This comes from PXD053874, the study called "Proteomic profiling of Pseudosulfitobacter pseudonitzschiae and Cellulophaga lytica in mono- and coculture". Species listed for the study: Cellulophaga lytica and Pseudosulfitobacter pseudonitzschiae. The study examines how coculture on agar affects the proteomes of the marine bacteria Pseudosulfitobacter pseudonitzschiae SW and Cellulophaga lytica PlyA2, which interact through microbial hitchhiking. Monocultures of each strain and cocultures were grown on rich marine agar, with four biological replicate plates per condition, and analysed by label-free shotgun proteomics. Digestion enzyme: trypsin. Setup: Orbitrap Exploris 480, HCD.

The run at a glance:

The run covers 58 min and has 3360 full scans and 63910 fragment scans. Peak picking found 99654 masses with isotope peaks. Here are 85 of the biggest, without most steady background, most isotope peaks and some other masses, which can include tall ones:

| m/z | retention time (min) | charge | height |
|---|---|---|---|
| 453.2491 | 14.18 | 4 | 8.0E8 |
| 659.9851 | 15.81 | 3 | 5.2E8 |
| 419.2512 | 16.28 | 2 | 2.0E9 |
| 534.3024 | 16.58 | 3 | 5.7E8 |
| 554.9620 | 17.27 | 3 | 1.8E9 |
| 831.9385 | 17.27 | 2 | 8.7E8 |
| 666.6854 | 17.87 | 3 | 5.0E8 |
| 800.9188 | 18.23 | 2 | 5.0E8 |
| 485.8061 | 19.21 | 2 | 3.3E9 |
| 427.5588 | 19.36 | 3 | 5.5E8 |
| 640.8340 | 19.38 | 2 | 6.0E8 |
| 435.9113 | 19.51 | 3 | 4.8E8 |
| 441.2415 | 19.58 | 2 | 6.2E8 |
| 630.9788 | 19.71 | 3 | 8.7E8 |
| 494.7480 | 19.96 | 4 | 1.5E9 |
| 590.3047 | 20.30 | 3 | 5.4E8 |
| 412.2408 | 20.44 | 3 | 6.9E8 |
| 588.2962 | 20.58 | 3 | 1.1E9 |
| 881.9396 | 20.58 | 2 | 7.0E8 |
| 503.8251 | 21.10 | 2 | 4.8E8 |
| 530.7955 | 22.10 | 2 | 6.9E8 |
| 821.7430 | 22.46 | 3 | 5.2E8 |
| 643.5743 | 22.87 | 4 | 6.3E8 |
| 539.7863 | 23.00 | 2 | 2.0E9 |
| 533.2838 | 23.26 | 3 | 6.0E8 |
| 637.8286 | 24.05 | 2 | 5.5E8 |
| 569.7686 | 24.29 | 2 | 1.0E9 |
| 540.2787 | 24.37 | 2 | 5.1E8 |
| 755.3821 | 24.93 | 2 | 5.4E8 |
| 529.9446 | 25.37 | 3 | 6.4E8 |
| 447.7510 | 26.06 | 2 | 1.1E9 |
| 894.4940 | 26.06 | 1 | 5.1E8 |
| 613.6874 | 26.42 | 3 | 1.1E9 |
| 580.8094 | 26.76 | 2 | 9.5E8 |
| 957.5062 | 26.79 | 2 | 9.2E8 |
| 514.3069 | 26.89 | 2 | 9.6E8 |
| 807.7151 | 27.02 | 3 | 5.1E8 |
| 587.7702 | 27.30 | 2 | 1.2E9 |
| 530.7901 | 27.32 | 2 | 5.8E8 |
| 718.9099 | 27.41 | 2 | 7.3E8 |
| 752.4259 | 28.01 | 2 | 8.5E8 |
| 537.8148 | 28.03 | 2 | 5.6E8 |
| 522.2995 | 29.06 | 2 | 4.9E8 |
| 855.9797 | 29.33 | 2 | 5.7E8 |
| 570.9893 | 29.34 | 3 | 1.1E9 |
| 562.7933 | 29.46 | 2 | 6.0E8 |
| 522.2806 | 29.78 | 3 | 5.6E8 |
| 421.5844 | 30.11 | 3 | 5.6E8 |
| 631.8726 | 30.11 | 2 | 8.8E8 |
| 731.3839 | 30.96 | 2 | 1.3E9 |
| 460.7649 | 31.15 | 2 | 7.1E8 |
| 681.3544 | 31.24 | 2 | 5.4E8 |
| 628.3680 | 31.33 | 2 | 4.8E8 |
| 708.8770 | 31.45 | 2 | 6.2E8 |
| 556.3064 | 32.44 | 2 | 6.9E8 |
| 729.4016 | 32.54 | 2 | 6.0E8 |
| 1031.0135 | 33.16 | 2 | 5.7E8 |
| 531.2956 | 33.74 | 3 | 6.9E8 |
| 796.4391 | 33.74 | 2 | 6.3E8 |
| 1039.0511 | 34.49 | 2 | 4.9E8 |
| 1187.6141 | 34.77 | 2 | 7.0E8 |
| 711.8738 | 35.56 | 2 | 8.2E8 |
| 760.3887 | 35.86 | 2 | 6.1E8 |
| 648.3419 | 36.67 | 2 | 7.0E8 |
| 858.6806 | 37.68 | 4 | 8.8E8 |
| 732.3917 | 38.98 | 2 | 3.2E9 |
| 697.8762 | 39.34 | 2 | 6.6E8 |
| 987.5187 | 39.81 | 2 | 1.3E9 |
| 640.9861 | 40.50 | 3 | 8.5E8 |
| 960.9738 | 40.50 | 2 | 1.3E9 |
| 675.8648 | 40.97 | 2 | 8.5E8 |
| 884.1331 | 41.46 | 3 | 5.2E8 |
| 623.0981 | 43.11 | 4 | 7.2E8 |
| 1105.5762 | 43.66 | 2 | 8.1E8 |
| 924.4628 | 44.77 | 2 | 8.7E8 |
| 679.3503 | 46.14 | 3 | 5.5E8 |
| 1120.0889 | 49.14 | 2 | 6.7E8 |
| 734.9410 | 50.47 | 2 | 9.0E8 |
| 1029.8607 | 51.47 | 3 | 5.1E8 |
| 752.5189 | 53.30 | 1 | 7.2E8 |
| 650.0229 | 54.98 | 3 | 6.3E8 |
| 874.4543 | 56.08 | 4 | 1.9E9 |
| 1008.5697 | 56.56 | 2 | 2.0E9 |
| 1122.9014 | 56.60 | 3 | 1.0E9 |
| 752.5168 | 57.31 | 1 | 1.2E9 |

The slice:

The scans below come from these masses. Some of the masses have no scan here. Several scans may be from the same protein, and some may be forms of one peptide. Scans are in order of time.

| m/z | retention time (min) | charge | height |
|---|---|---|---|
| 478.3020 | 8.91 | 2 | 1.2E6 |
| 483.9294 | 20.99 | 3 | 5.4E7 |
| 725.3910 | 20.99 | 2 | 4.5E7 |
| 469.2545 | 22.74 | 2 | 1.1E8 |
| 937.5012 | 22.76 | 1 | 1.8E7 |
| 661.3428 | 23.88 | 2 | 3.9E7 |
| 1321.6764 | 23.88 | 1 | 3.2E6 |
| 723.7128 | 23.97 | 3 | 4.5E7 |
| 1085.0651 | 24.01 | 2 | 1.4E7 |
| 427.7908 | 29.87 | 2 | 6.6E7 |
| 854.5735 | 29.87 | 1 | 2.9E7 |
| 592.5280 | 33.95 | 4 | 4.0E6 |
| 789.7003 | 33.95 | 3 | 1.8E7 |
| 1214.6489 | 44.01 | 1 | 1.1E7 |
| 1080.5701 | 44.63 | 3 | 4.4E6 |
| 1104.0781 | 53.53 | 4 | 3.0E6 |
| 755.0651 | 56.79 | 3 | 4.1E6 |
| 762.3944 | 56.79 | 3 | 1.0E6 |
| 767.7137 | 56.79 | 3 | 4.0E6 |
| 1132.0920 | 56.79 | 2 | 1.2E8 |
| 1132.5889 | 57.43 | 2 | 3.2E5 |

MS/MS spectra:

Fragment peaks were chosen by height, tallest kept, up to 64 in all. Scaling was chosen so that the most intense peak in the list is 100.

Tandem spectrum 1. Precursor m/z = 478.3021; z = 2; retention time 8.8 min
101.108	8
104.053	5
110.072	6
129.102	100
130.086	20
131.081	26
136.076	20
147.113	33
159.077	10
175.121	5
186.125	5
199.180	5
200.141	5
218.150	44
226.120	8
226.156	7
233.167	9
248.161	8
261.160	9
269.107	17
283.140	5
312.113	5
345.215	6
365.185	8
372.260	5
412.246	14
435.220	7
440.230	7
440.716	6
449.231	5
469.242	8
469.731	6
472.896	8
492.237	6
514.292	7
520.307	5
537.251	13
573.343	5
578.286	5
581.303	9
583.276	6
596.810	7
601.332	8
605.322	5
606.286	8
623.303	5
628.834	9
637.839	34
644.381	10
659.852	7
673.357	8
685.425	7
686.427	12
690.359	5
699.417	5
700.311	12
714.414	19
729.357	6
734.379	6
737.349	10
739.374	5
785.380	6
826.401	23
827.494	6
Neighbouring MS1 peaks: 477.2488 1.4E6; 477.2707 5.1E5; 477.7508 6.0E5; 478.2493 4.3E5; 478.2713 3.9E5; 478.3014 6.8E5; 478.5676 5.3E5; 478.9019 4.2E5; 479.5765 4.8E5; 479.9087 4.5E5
Peptide: KIIANAPTK (very strong, 99%)
Peak assignments: 101.108 [a1], 129.102 [y1-H2O], 130.086 [y1-NH3], 147.113 [y1], 248.161 [y2], 345.215 [y3], 601.332 [y6], 714.414 [y7], 827.494 [y8]
Likely co-fragmented peptide: RFMGNKYSESSK, charge 3, m/z 478.57; its peaks: 435.220 [b3], 492.237 [b4], 537.251 [y5], 606.286 [b5], 700.311 [y6], 734.379 [b6]

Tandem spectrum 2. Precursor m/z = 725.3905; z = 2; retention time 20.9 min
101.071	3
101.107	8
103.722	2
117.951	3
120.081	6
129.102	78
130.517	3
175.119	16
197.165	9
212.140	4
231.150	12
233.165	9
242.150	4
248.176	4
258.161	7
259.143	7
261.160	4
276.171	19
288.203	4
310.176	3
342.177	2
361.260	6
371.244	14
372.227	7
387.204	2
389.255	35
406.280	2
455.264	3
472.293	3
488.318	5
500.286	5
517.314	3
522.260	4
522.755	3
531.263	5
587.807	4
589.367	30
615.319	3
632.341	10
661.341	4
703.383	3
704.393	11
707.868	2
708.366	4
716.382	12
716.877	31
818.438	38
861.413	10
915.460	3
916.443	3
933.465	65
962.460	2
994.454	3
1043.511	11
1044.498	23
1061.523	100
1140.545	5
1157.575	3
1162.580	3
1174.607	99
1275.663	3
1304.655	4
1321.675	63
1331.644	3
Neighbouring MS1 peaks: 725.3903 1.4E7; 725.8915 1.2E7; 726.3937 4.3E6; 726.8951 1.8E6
Peptide: KFIQDNDTVTLR (very strong, 99%)
Peak assignments: 101.071 [immonium Q], 101.107 [a1], 120.081 [immonium F], 175.119 [y1], 233.165 [internal-FI-CO], 242.150 [internal-IQ], 248.176 [a2], 258.161 [b2-H2O], 259.143 [b2-NH3], 261.160 [internal-FI], 276.171 [b2], 288.203 [y2], 361.260 [a3], 371.244 [b3-H2O], 372.227 [b3-NH3], 389.255 [b3], 488.318 [y4], 500.286 [b4-NH3], 517.314 [b4], 522.260 [b9-H2O++], 522.755 [b9-NH3++], 531.263 [b9++], 587.807 [y10++], 589.367 [y5], 615.319 [b5-NH3], 632.341 [b5], 661.341 [y11++], 704.393 [y6], 716.382 [parent-H2O++], 716.877 [parent-NH3++], 818.438 [y7], 861.413 [b7], 915.460 [y8-H2O], 916.443 [y8-NH3], 933.465 [y8], 962.460 [b8], 1043.511 [b9-H2O], 1044.498 [b9-NH3], 1061.523 [b9], 1157.575 [y10-NH3], 1162.580 [b10], 1174.607 [y10], 1275.663 [b11], 1304.655 [y11-NH3], 1321.675 [y11]

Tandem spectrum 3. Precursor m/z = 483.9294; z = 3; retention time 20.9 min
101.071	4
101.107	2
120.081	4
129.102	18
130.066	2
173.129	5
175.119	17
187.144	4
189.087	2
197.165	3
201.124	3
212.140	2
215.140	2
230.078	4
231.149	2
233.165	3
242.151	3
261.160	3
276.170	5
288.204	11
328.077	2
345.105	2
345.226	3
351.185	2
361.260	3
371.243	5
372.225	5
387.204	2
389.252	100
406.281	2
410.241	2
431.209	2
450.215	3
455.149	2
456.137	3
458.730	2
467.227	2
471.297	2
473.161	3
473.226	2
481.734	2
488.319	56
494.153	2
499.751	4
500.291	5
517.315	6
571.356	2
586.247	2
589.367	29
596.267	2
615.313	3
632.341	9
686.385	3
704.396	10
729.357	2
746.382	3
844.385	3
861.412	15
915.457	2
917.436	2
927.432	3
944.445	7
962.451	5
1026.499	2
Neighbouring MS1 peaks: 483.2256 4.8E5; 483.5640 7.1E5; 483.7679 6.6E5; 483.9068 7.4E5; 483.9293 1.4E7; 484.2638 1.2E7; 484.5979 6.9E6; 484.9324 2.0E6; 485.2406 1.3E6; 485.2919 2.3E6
The same neutral mass as scan 2, at another charge and at about the same time. The peaks in common include scan 2's b5, b7, b8, y1, y2, y4, y5 and y6.
Peptide: KFIQDNDTVTLR (very strong, 99%)
Peak assignments: 101.071 [immonium Q], 101.107 [a1], 120.081 [immonium F], 173.129 [internal-TV-CO], 175.119 [y1], 187.144 [internal-TL-CO], 201.124 [internal-TV], 215.140 [internal-TL], 230.078 [internal-DN], 233.165 [internal-FI-CO], 242.151 [internal-IQ], 261.160 [internal-FI], 276.170 [b2], 288.204 [y2], 345.105 [internal-DND], 361.260 [a3], 371.243 [b3-H2O], 372.225 [b3-NH3], 389.252 [b3], 431.209 [b7++], 471.297 [y4-NH3], 473.161 [internal-QDND], 473.226 [b8-NH3++], 481.734 [b8++], 488.319 [y4], 500.291 [b4-NH3], 517.315 [b4], 571.356 [y5-H2O], 589.367 [y5], 615.313 [b5-NH3], 632.341 [b5], 686.385 [y6-H2O], 704.396 [y6], 729.357 [b6-NH3], 746.382 [b6], 844.385 [b7-NH3], 861.412 [b7], 915.457 [y8-H2O], 944.445 [b8-H2O], 962.451 [b8]

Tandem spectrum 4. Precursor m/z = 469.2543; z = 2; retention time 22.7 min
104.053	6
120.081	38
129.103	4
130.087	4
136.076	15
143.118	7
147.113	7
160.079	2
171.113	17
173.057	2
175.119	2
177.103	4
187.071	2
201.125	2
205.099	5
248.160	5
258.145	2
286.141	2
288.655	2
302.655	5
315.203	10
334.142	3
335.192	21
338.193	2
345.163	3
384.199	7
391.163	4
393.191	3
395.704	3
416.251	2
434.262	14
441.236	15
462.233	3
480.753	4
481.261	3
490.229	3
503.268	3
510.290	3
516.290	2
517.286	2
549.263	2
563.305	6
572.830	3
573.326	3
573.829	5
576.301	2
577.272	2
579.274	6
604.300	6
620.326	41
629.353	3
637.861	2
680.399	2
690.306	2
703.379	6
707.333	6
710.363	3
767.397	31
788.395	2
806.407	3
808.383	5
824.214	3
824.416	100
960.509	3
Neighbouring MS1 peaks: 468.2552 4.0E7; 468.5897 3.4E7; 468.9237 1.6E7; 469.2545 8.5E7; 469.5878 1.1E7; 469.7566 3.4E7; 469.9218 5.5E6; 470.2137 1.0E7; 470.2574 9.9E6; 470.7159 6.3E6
Peptide: IGFGEVSTK (very strong, 99%)
Peak assignments: 120.081 [immonium F], 129.103 [y1-H2O], 130.087 [y1-NH3], 143.118 [a2], 147.113 [y1], 171.113 [b2], 177.103 [internal-GF-CO], 187.071 [internal-GE], 205.099 [internal-GF], 248.160 [y2], 286.141 [internal-GEV], 334.142 [internal-FGE], 335.192 [y3], 384.199 [y7++], 391.163 [internal-GFGE], 416.251 [y4-H2O], 434.262 [y4], 563.305 [y5], 620.326 [y6], 767.397 [y7], 806.407 [y8-H2O], 824.416 [y8]
Likely co-fragmented peptide: RFHYVSLGMPAK, charge 3, m/z 469.25; its peaks: 315.203 [y3], 441.236 [b3], 503.268 [y5], 604.300 [b4], 703.379 [y7], 960.509 [b8]

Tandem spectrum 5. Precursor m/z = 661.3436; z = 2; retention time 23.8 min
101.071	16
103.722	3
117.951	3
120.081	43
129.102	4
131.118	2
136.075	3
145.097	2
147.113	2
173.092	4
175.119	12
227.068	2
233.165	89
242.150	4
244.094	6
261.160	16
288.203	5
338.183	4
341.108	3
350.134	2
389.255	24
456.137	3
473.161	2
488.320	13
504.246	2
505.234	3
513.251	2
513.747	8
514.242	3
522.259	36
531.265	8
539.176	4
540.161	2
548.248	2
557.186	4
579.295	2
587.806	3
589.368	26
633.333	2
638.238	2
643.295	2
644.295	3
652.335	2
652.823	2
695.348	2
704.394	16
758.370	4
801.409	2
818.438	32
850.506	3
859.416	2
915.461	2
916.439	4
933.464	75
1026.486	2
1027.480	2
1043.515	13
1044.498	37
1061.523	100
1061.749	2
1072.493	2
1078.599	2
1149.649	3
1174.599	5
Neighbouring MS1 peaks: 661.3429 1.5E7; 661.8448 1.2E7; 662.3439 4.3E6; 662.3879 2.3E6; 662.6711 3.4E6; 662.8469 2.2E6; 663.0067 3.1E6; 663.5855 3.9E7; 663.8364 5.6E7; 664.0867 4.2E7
Against scan 3, this peptide measures about 128.09 Da lighter. Shared peaks include that scan's y1, y2, y4, y5 and y6. Shifted by that mass: that scan's b3 to 261.160 (b2 here), b5 to 504.246 (b4 here).
Peptide: FIQDNDTVTLR (very strong, 99%)
Peak assignments: 101.071 [immonium Q], 120.081 [immonium F], 175.119 [y1], 233.165 [a2], 242.150 [internal-IQ], 244.094 [internal-QD], 261.160 [b2], 288.203 [y2], 389.255 [y3], 473.161 [internal-QDND], 488.320 [y4], 504.246 [b4], 522.259 [y9-H2O++], 531.265 [y9++], 579.295 [y10-NH3++], 587.806 [y10++], 589.368 [y5], 652.335 [parent-H2O++], 652.823 [parent-NH3++], 704.394 [y6], 801.409 [y7-NH3], 818.438 [y7], 915.461 [y8-H2O], 916.439 [y8-NH3], 933.464 [y8], 1043.515 [y9-H2O], 1044.498 [y9-NH3], 1061.523 [y9], 1174.599 [y10]

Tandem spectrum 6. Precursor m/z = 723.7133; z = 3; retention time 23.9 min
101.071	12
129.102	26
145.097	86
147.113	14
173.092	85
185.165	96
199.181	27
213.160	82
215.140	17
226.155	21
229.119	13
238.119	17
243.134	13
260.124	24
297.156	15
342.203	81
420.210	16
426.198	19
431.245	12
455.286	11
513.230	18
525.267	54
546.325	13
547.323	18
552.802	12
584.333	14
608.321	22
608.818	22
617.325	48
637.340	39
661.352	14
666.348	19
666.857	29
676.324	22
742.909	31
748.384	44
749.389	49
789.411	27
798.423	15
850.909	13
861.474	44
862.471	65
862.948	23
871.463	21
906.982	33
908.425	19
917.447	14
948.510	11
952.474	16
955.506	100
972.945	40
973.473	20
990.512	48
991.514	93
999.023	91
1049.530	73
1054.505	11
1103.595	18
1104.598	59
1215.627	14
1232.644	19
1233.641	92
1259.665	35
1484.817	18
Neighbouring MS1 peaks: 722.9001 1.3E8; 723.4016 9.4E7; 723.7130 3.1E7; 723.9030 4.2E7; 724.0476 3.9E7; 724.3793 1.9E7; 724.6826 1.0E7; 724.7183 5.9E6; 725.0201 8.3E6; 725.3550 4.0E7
Peptide: TASPAQEPKPLPYLQQTGDK (very strong, 99%)
Peak assignments: 101.071 [immonium Q], 129.102 [y1-H2O], 145.097 [a2], 147.113 [y1], 173.092 [b2], 226.155 [internal-PK], 260.124 [b3], 297.156 [internal-PAQ], 420.210 [y4], 426.198 [internal-PAQE], 525.267 [y9++], 637.340 [y17+++], 666.348 [y18+++], 676.324 [y6], 742.909 [y13++], 789.411 [y7], 798.423 [y14-H2O++], 862.948 [y15-NH3++], 871.463 [y15++], 906.982 [y16++], 952.474 [y8], 955.506 [y17++], 990.512 [y18-NH3++], 999.023 [y18++], 1049.530 [y9], 1259.665 [y11], 1484.817 [y13]

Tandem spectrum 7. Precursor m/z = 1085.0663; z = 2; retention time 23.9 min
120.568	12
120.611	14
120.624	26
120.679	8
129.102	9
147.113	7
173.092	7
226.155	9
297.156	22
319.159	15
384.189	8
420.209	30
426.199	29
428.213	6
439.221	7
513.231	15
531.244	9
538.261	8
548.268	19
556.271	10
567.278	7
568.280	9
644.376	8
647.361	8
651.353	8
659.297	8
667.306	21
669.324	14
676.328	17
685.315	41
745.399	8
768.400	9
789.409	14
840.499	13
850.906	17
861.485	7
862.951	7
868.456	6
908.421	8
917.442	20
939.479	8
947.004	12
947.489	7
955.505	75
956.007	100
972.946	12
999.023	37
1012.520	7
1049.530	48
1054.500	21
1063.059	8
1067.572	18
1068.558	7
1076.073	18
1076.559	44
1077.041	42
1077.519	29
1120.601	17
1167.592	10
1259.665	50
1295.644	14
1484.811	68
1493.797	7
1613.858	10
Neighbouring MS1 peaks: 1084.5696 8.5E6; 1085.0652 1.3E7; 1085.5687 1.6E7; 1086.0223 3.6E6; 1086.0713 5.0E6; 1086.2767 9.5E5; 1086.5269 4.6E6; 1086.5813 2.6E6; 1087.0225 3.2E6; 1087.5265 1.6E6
The same neutral mass as scan 6, at another charge and at about the same time. Recurring here: scan 6's y4, y6, y7, y9, y11, y13, y17++ and y18++.
Peptide: TASPAQEPKPLPYLQQTGDK (very strong, 99%)
Peak assignments: 129.102 [y1-H2O], 147.113 [y1], 173.092 [b2], 226.155 [internal-PK], 297.156 [internal-PAQ], 319.159 [y3], 384.189 [internal-SPAQ], 420.209 [y4], 426.199 [internal-PAQE], 428.213 [b5], 531.244 [y5-NH3], 538.261 [b6-H2O], 548.268 [y5], 556.271 [b6], 659.297 [y6-NH3], 667.306 [b7-H2O], 676.328 [y6], 685.315 [b7], 789.409 [y7], 862.951 [y15-NH3++], 955.505 [y17++], 956.007 [y17++ iso1], 999.023 [y18++], 1049.530 [y9], 1076.559 [parent-NH3++], 1120.601 [b11], 1259.665 [y11], 1484.811 [y13], 1493.797 [b14], 1613.858 [y14]

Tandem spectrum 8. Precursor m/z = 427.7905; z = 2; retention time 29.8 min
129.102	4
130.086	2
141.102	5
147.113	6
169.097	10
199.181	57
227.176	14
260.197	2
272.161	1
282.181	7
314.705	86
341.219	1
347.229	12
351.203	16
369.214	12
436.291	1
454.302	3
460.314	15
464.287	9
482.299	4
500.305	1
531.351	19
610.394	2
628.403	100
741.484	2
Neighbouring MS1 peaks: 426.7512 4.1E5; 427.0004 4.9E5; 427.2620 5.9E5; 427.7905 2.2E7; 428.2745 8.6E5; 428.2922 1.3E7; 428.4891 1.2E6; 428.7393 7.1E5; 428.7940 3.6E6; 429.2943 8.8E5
Peptide: LLPAISIK (very strong, 99%)
Peak assignments: 129.102 [y1-H2O], 130.086 [y1-NH3], 141.102 [internal-PA-CO], 147.113 [y1], 169.097 [internal-PA], 199.181 [a2], 227.176 [b2], 260.197 [y2], 272.161 [internal-AIS], 282.181 [internal-LPA], 314.705 [y6++], 347.229 [y3], 369.214 [internal-PAIS], 460.314 [y4], 482.299 [internal-PAISI], 531.351 [y5], 610.394 [y6-H2O], 628.403 [y6], 741.484 [y7]

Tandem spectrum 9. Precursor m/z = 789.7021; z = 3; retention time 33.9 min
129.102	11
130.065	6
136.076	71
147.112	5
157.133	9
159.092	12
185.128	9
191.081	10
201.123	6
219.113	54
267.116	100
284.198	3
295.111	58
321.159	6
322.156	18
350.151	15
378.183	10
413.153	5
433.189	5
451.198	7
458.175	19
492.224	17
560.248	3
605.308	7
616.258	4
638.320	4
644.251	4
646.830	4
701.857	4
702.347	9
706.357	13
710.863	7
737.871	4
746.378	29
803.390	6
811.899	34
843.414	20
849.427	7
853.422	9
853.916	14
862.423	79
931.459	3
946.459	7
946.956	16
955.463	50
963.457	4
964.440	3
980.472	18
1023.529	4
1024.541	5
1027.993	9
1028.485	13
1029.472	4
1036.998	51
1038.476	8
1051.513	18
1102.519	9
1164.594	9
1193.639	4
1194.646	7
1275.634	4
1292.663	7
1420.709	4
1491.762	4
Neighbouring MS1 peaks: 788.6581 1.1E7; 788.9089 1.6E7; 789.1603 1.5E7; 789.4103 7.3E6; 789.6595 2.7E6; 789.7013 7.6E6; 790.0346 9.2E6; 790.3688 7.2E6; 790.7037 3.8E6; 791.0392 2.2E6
Peptide: YMYWTMAQQLAHHTINGC[+71.0371]K (strong, 90%)
Peak assignments: 129.102 [y1-H2O], 136.076 [immonium Y], 147.112 [y1], 157.133 [internal-LA-CO], 159.092 [immonium W], 185.128 [internal-LA], 267.116 [a2], 295.111 [b2], 321.159 [y2], 322.156 [internal-YW-CO], 350.151 [internal-YW], 378.183 [y3], 433.189 [internal-YWT-H2O], 451.198 [internal-YWT], 458.175 [b3], 492.224 [y4], 605.308 [y5], 616.258 [a4], 638.320 [y11-NH3++], 644.251 [b4], 646.830 [y11++], 701.857 [y12-H2O++], 702.347 [y12-NH3++], 706.357 [y6], 710.863 [y12++], 737.871 [y13-NH3++], 746.378 [y13++], 803.390 [y14-NH3++], 811.899 [y14++], 843.414 [y7], 853.422 [y15-H2O++], 853.916 [y15-NH3++], 862.423 [y15++], 946.459 [y16-H2O++], 946.956 [y16-NH3++], 955.463 [y16++], 980.472 [y8], 1027.993 [y17-H2O++], 1028.485 [y17-NH3++], 1036.998 [y17++], 1051.513 [y9], 1102.519 [y18++], 1164.594 [y10], 1275.634 [y11-NH3], 1292.663 [y11], 1420.709 [y12], 1491.762 [y13]

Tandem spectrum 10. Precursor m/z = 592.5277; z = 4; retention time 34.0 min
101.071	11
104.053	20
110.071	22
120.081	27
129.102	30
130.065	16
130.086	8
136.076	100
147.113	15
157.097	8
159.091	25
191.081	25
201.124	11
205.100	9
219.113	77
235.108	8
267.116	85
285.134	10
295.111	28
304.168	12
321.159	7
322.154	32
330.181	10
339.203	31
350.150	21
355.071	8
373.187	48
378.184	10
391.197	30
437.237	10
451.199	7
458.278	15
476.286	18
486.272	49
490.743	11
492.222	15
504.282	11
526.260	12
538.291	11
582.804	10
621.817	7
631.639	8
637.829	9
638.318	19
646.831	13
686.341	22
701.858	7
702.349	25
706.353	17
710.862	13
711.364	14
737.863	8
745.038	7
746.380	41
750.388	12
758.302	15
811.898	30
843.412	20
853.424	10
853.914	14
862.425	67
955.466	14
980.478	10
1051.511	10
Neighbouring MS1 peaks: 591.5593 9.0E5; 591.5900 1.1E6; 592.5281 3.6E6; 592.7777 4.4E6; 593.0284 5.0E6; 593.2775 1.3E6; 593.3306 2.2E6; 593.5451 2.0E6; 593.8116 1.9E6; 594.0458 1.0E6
Same neutral mass as scan 9, in a different charge state and at about the same time. Recurring here: scan 9's y8, y9, y11++, y12++, y13++, y14++, y15++ and y16++.
Peptide: YMYWTMAQQLAHHTINGC[+71.0371]K (strong, 90%)
Peak assignments: 101.071 [immonium Q], 104.053 [immonium M], 110.071 [immonium H], 129.102 [y1-H2O], 130.086 [y1-NH3], 136.076 [immonium Y], 147.113 [y1], 159.091 [immonium W], 267.116 [a2], 295.111 [b2], 321.159 [y2], 322.154 [internal-YW-CO], 350.150 [internal-YW], 378.184 [y3], 451.199 [internal-YWT], 490.743 [y8++], 492.222 [y4], 526.260 [y9++], 582.804 [y10++], 637.829 [y11-H2O++], 638.318 [y11-NH3++], 646.831 [y11++], 701.858 [y12-H2O++], 702.349 [y12-NH3++], 706.353 [y6], 710.862 [y12++], 711.364 [y12++ iso1], 737.863 [y13-NH3++], 746.380 [y13++], 811.898 [y14++], 843.412 [y7], 853.424 [y15-H2O++], 853.914 [y15-NH3++], 862.425 [y15++], 955.466 [y16++], 980.478 [y8], 1051.511 [y9]

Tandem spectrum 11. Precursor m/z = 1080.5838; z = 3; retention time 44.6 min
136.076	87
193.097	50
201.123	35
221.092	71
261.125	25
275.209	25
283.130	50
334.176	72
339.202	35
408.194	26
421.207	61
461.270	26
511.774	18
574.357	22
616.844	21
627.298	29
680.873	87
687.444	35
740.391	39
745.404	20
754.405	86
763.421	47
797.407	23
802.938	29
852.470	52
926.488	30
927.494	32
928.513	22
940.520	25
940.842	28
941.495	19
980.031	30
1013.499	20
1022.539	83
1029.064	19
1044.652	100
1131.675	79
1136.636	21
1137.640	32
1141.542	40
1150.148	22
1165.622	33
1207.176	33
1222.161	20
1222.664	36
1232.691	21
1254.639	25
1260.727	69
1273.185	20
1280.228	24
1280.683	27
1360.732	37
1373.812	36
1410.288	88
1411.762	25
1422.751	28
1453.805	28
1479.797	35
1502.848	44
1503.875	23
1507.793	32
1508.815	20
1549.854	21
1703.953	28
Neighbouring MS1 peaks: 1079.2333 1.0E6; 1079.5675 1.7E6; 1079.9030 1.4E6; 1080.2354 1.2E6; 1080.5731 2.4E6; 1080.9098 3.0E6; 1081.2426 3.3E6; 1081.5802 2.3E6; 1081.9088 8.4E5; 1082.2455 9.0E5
Peptide: no reliable match

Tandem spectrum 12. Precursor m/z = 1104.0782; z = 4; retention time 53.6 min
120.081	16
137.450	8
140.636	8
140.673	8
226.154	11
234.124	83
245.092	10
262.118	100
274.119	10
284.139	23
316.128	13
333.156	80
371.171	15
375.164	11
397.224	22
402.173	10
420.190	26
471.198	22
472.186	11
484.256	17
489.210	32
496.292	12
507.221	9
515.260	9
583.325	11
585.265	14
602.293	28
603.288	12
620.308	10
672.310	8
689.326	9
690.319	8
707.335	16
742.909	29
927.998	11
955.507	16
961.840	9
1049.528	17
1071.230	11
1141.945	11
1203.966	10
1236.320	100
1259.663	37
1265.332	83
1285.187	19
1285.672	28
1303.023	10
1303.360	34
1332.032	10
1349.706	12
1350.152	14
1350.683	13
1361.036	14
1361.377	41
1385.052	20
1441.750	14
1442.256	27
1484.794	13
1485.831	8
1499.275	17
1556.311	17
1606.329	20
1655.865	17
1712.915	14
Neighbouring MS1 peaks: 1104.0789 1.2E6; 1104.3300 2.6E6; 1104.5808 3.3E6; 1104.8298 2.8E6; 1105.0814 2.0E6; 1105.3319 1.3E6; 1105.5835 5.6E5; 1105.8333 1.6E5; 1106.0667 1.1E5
Compared with scan 6, the neutral mass is about 2244.17 Da heavier. Recurring here: scan 6's y9, y11, y13, y13++ and y17++.
Peptide: NFASSISPWIVTLDALEPFRTASPAQEPKPLPYLQQTGDK (strong, 90%)
Peak assignments: 120.081 [immonium F], 226.154 [internal-PK], 234.124 [a2], 245.092 [b2-NH3], 262.118 [b2], 284.139 [internal-PW], 316.128 [b3-NH3], 333.156 [b3], 371.171 [internal-SPW], 397.224 [internal-PWI], 402.173 [b4-H2O], 420.190 [b4], 484.256 [internal-ISPW], 489.210 [b5-H2O], 496.292 [internal-PWIV], 507.221 [b5], 602.293 [b6-H2O], 603.288 [b6-NH3], 620.308 [b6], 689.326 [b7-H2O], 690.319 [b7-NH3], 707.335 [b7], 742.909 [y13++], 955.507 [y17++], 1049.528 [y9], 1071.230 [y29+++], 1141.945 [y31+++], 1203.966 [y32+++], 1236.320 [y33+++], 1259.663 [y11], 1265.332 [y34+++], 1285.187 [y23++], 1285.672 [b12-H2O], 1303.023 [y35+++], 1303.360 [y35+++ iso1], 1332.032 [b36+++], 1349.706 [y24++], 1361.036 [y37+++], 1361.377 [y37+++ iso1], 1441.750 [y26++], 1442.256 [y26++ iso1], 1484.794 [y13], 1499.275 [y27++], 1606.329 [y29++], 1655.865 [y30++]

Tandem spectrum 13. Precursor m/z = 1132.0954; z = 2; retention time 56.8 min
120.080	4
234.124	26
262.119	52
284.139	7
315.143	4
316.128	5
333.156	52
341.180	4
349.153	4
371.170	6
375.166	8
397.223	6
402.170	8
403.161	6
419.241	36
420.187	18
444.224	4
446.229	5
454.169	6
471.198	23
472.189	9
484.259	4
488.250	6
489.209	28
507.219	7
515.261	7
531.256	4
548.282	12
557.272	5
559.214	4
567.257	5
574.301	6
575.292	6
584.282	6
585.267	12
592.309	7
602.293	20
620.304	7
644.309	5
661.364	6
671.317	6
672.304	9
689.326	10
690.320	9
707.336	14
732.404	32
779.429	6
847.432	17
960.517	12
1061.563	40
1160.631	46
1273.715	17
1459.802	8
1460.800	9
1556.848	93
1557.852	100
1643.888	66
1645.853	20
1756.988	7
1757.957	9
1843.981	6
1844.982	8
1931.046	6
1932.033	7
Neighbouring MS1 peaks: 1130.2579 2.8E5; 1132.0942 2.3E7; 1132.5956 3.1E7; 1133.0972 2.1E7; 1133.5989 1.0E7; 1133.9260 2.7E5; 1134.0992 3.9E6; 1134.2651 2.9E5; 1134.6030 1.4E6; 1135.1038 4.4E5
Compared with scan 12, this peptide measures about 2150.11 Da lighter. The peaks in common include that scan's b2, b3, b4, b5, b6 and b7.
Peptide: NFASSISPWIVTLDALEPFR (very strong, 99%)
Peak assignments: 120.080 [immonium F], 234.124 [a2], 262.119 [b2], 284.139 [internal-PW], 315.143 [b3-H2O], 316.128 [b3-NH3], 333.156 [b3], 371.170 [internal-SPW], 397.223 [internal-PWI], 403.161 [b4-NH3], 419.241 [y3], 420.187 [b4], 484.259 [internal-ISPW], 489.209 [b5-H2O], 507.219 [b5], 531.256 [y4-NH3], 548.282 [y4], 592.309 [a6], 602.293 [b6-H2O], 620.304 [b6], 661.364 [y5], 689.326 [b7-H2O], 707.336 [b7], 732.404 [y6], 847.432 [y7], 960.517 [y8], 1061.563 [y9], 1160.631 [y10], 1273.715 [y11], 1459.802 [y12], 1460.800 [y12 iso1], 1556.848 [y13], 1557.852 [y13 iso1], 1643.888 [y14], 1843.981 [y16], 1844.982 [y16 iso1]

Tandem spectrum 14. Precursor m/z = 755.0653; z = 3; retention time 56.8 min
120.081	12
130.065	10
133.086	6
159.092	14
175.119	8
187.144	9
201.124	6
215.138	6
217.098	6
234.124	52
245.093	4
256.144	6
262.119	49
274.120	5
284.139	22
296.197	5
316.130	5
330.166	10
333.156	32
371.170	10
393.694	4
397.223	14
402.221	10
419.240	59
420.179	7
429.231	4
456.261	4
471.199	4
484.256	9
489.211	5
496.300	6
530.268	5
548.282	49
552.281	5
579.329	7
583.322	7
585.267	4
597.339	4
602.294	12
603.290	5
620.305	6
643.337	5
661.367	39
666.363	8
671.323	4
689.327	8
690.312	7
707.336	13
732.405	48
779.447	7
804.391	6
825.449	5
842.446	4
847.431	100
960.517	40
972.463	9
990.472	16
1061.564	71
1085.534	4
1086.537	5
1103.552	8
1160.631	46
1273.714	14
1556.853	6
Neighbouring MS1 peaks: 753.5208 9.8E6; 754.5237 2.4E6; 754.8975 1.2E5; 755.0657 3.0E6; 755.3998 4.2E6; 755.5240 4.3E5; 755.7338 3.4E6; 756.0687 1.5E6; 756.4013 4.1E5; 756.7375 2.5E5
Same neutral mass as scan 13, in a different charge state and at about the same time. Recurring here: scan 13's y5, y6, y7, y8, y9, y10, y11 and y13.
Peptide: NFASSISPWIVTLDALEPFR (very strong, 99%)
Peak assignments: 120.081 [immonium F], 159.092 [immonium W], 175.119 [y1], 187.144 [internal-TL-CO], 201.124 [internal-SI], 215.138 [internal-TL], 234.124 [a2], 245.093 [b2-NH3], 256.144 [internal-PW-CO], 262.119 [b2], 284.139 [internal-PW], 316.130 [b3-NH3], 330.166 [internal-TLD], 333.156 [b3], 371.170 [internal-SPW], 397.223 [internal-PWI], 419.240 [y3], 484.256 [internal-ISPW], 489.211 [b5-H2O], 530.268 [y4-H2O], 548.282 [y4], 597.339 [internal-PWIVT], 602.294 [b6-H2O], 620.305 [b6], 661.367 [y5], 689.327 [b7-H2O], 690.312 [b7-NH3], 707.336 [b7], 732.405 [y6], 804.391 [b8], 847.431 [y7], 960.517 [y8], 972.463 [b9-H2O], 990.472 [b9], 1061.564 [y9], 1085.534 [b10-H2O], 1086.537 [b10-H2O iso1], 1103.552 [b10], 1160.631 [y10], 1273.714 [y11], 1556.853 [y13]

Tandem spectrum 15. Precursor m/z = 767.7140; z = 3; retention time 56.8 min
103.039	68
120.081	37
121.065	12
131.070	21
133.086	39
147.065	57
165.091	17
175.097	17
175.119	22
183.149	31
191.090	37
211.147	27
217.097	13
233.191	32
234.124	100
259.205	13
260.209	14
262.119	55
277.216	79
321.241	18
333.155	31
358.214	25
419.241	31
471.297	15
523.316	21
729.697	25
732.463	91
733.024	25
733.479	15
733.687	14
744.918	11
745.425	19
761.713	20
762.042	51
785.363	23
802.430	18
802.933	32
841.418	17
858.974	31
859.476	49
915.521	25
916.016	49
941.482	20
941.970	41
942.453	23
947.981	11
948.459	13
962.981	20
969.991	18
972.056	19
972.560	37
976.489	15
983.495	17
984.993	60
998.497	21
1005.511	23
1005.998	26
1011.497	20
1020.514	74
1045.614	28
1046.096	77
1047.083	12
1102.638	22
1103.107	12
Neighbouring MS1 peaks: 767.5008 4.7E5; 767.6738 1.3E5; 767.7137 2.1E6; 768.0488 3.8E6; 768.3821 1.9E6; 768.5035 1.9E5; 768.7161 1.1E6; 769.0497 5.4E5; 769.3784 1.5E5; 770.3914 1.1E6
Peptide: none found

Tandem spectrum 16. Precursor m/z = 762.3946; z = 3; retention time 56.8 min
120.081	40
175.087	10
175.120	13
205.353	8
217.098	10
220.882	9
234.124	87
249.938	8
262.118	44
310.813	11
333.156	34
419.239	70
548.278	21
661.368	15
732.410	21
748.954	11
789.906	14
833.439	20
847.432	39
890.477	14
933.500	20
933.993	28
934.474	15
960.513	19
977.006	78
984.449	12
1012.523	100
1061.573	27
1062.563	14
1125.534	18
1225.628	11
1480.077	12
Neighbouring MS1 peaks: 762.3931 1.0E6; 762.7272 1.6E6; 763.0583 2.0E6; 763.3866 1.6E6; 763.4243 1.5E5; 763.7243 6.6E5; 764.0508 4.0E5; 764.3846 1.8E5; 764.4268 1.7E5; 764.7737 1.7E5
Peptide: unassigned

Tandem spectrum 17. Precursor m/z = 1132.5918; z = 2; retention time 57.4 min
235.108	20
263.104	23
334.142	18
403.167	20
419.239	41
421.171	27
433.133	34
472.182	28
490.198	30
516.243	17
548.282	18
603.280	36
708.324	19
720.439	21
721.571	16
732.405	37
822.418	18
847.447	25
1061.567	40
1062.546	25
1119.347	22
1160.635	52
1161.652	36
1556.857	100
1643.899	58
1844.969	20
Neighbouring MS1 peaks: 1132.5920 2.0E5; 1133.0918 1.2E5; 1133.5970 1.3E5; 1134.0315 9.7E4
Relative to scan 13, the neutral mass is about 0.99 Da heavier. Recurring here: that scan's y3, y4, y6, y7, y9, y10, y13 and y14. Moved by the same mass: that scan's b2 to 263.104, b3 to 334.142, b4 to 421.171, b7 to 708.324.
Peptide: N[Deamidated]FASSISPWIVTLDALEPFR (very strong, 98%)
Peak assignments: 235.108 [a2], 263.104 [b2], 334.142 [b3], 403.167 [b4-H2O], 419.239 [y3], 421.171 [b4], 490.198 [b5-H2O], 548.282 [y4], 603.280 [b6-H2O], 708.324 [b7], 732.405 [y6], 847.447 [y7], 1061.567 [y9], 1160.635 [y10], 1556.857 [y13], 1643.899 [y14]

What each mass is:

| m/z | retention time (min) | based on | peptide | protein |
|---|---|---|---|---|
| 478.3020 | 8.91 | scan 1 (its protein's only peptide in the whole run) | KIIANAPTK | tRNA threonylcarbamoyladenosine biosynthesis protein TsaE (F0RCQ7) (rests on one peptide) |
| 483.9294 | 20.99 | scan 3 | KFIQDNDTVTLR | fumarylacetoacetase (F0R9X7) |
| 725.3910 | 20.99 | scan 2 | KFIQDNDTVTLR | fumarylacetoacetase (F0R9X7) |
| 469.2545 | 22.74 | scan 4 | IGFGEVSTK | fumarylacetoacetase (F0R9X7) |
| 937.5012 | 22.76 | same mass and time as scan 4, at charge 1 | IGFGEVSTK | fumarylacetoacetase (F0R9X7) |
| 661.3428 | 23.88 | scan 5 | FIQDNDTVTLR | fumarylacetoacetase (F0R9X7) |
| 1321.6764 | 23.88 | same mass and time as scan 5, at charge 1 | FIQDNDTVTLR | fumarylacetoacetase (F0R9X7) |
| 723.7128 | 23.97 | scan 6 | TASPAQEPKPLPYLQQTGDK | fumarylacetoacetase (F0R9X7) |
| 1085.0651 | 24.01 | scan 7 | TASPAQEPKPLPYLQQTGDK | fumarylacetoacetase (F0R9X7) |
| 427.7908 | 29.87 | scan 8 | LLPAISIK | fumarylacetoacetase (F0R9X7) |
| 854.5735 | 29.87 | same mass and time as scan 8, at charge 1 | LLPAISIK | fumarylacetoacetase (F0R9X7) |
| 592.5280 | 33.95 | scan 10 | YMYWTMAQQLAHHTINGC[+71.0371]K | fumarylacetoacetase (F0R9X7) |
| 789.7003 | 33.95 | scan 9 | YMYWTMAQQLAHHTINGC[+71.0371]K | fumarylacetoacetase (F0R9X7) |
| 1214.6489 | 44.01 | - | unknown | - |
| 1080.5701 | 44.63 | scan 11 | unknown | - |
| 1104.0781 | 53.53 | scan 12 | NFASSISPWIVTLDALEPFRTASPAQEPKPLPYLQQTGDK | fumarylacetoacetase (F0R9X7) |
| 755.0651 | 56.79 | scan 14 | NFASSISPWIVTLDALEPFR | fumarylacetoacetase (F0R9X7) |
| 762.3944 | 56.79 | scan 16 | unknown | - |
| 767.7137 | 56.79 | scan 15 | unknown | - |
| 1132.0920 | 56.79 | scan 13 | NFASSISPWIVTLDALEPFR | fumarylacetoacetase (F0R9X7) |
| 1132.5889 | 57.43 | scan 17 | N[Deamidated]FASSISPWIVTLDALEPFR | fumarylacetoacetase (F0R9X7) |

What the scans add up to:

- Scans 2, 3, 4, 5, 6, 7, 8, 9, 10, 12, 13, 14 and 17: 8 peptides of fumarylacetoacetase (Celly_2655, F0R9X7). These scans cover residues 263-302, 329-347, 390-401 and 411-427 of its 427 residues.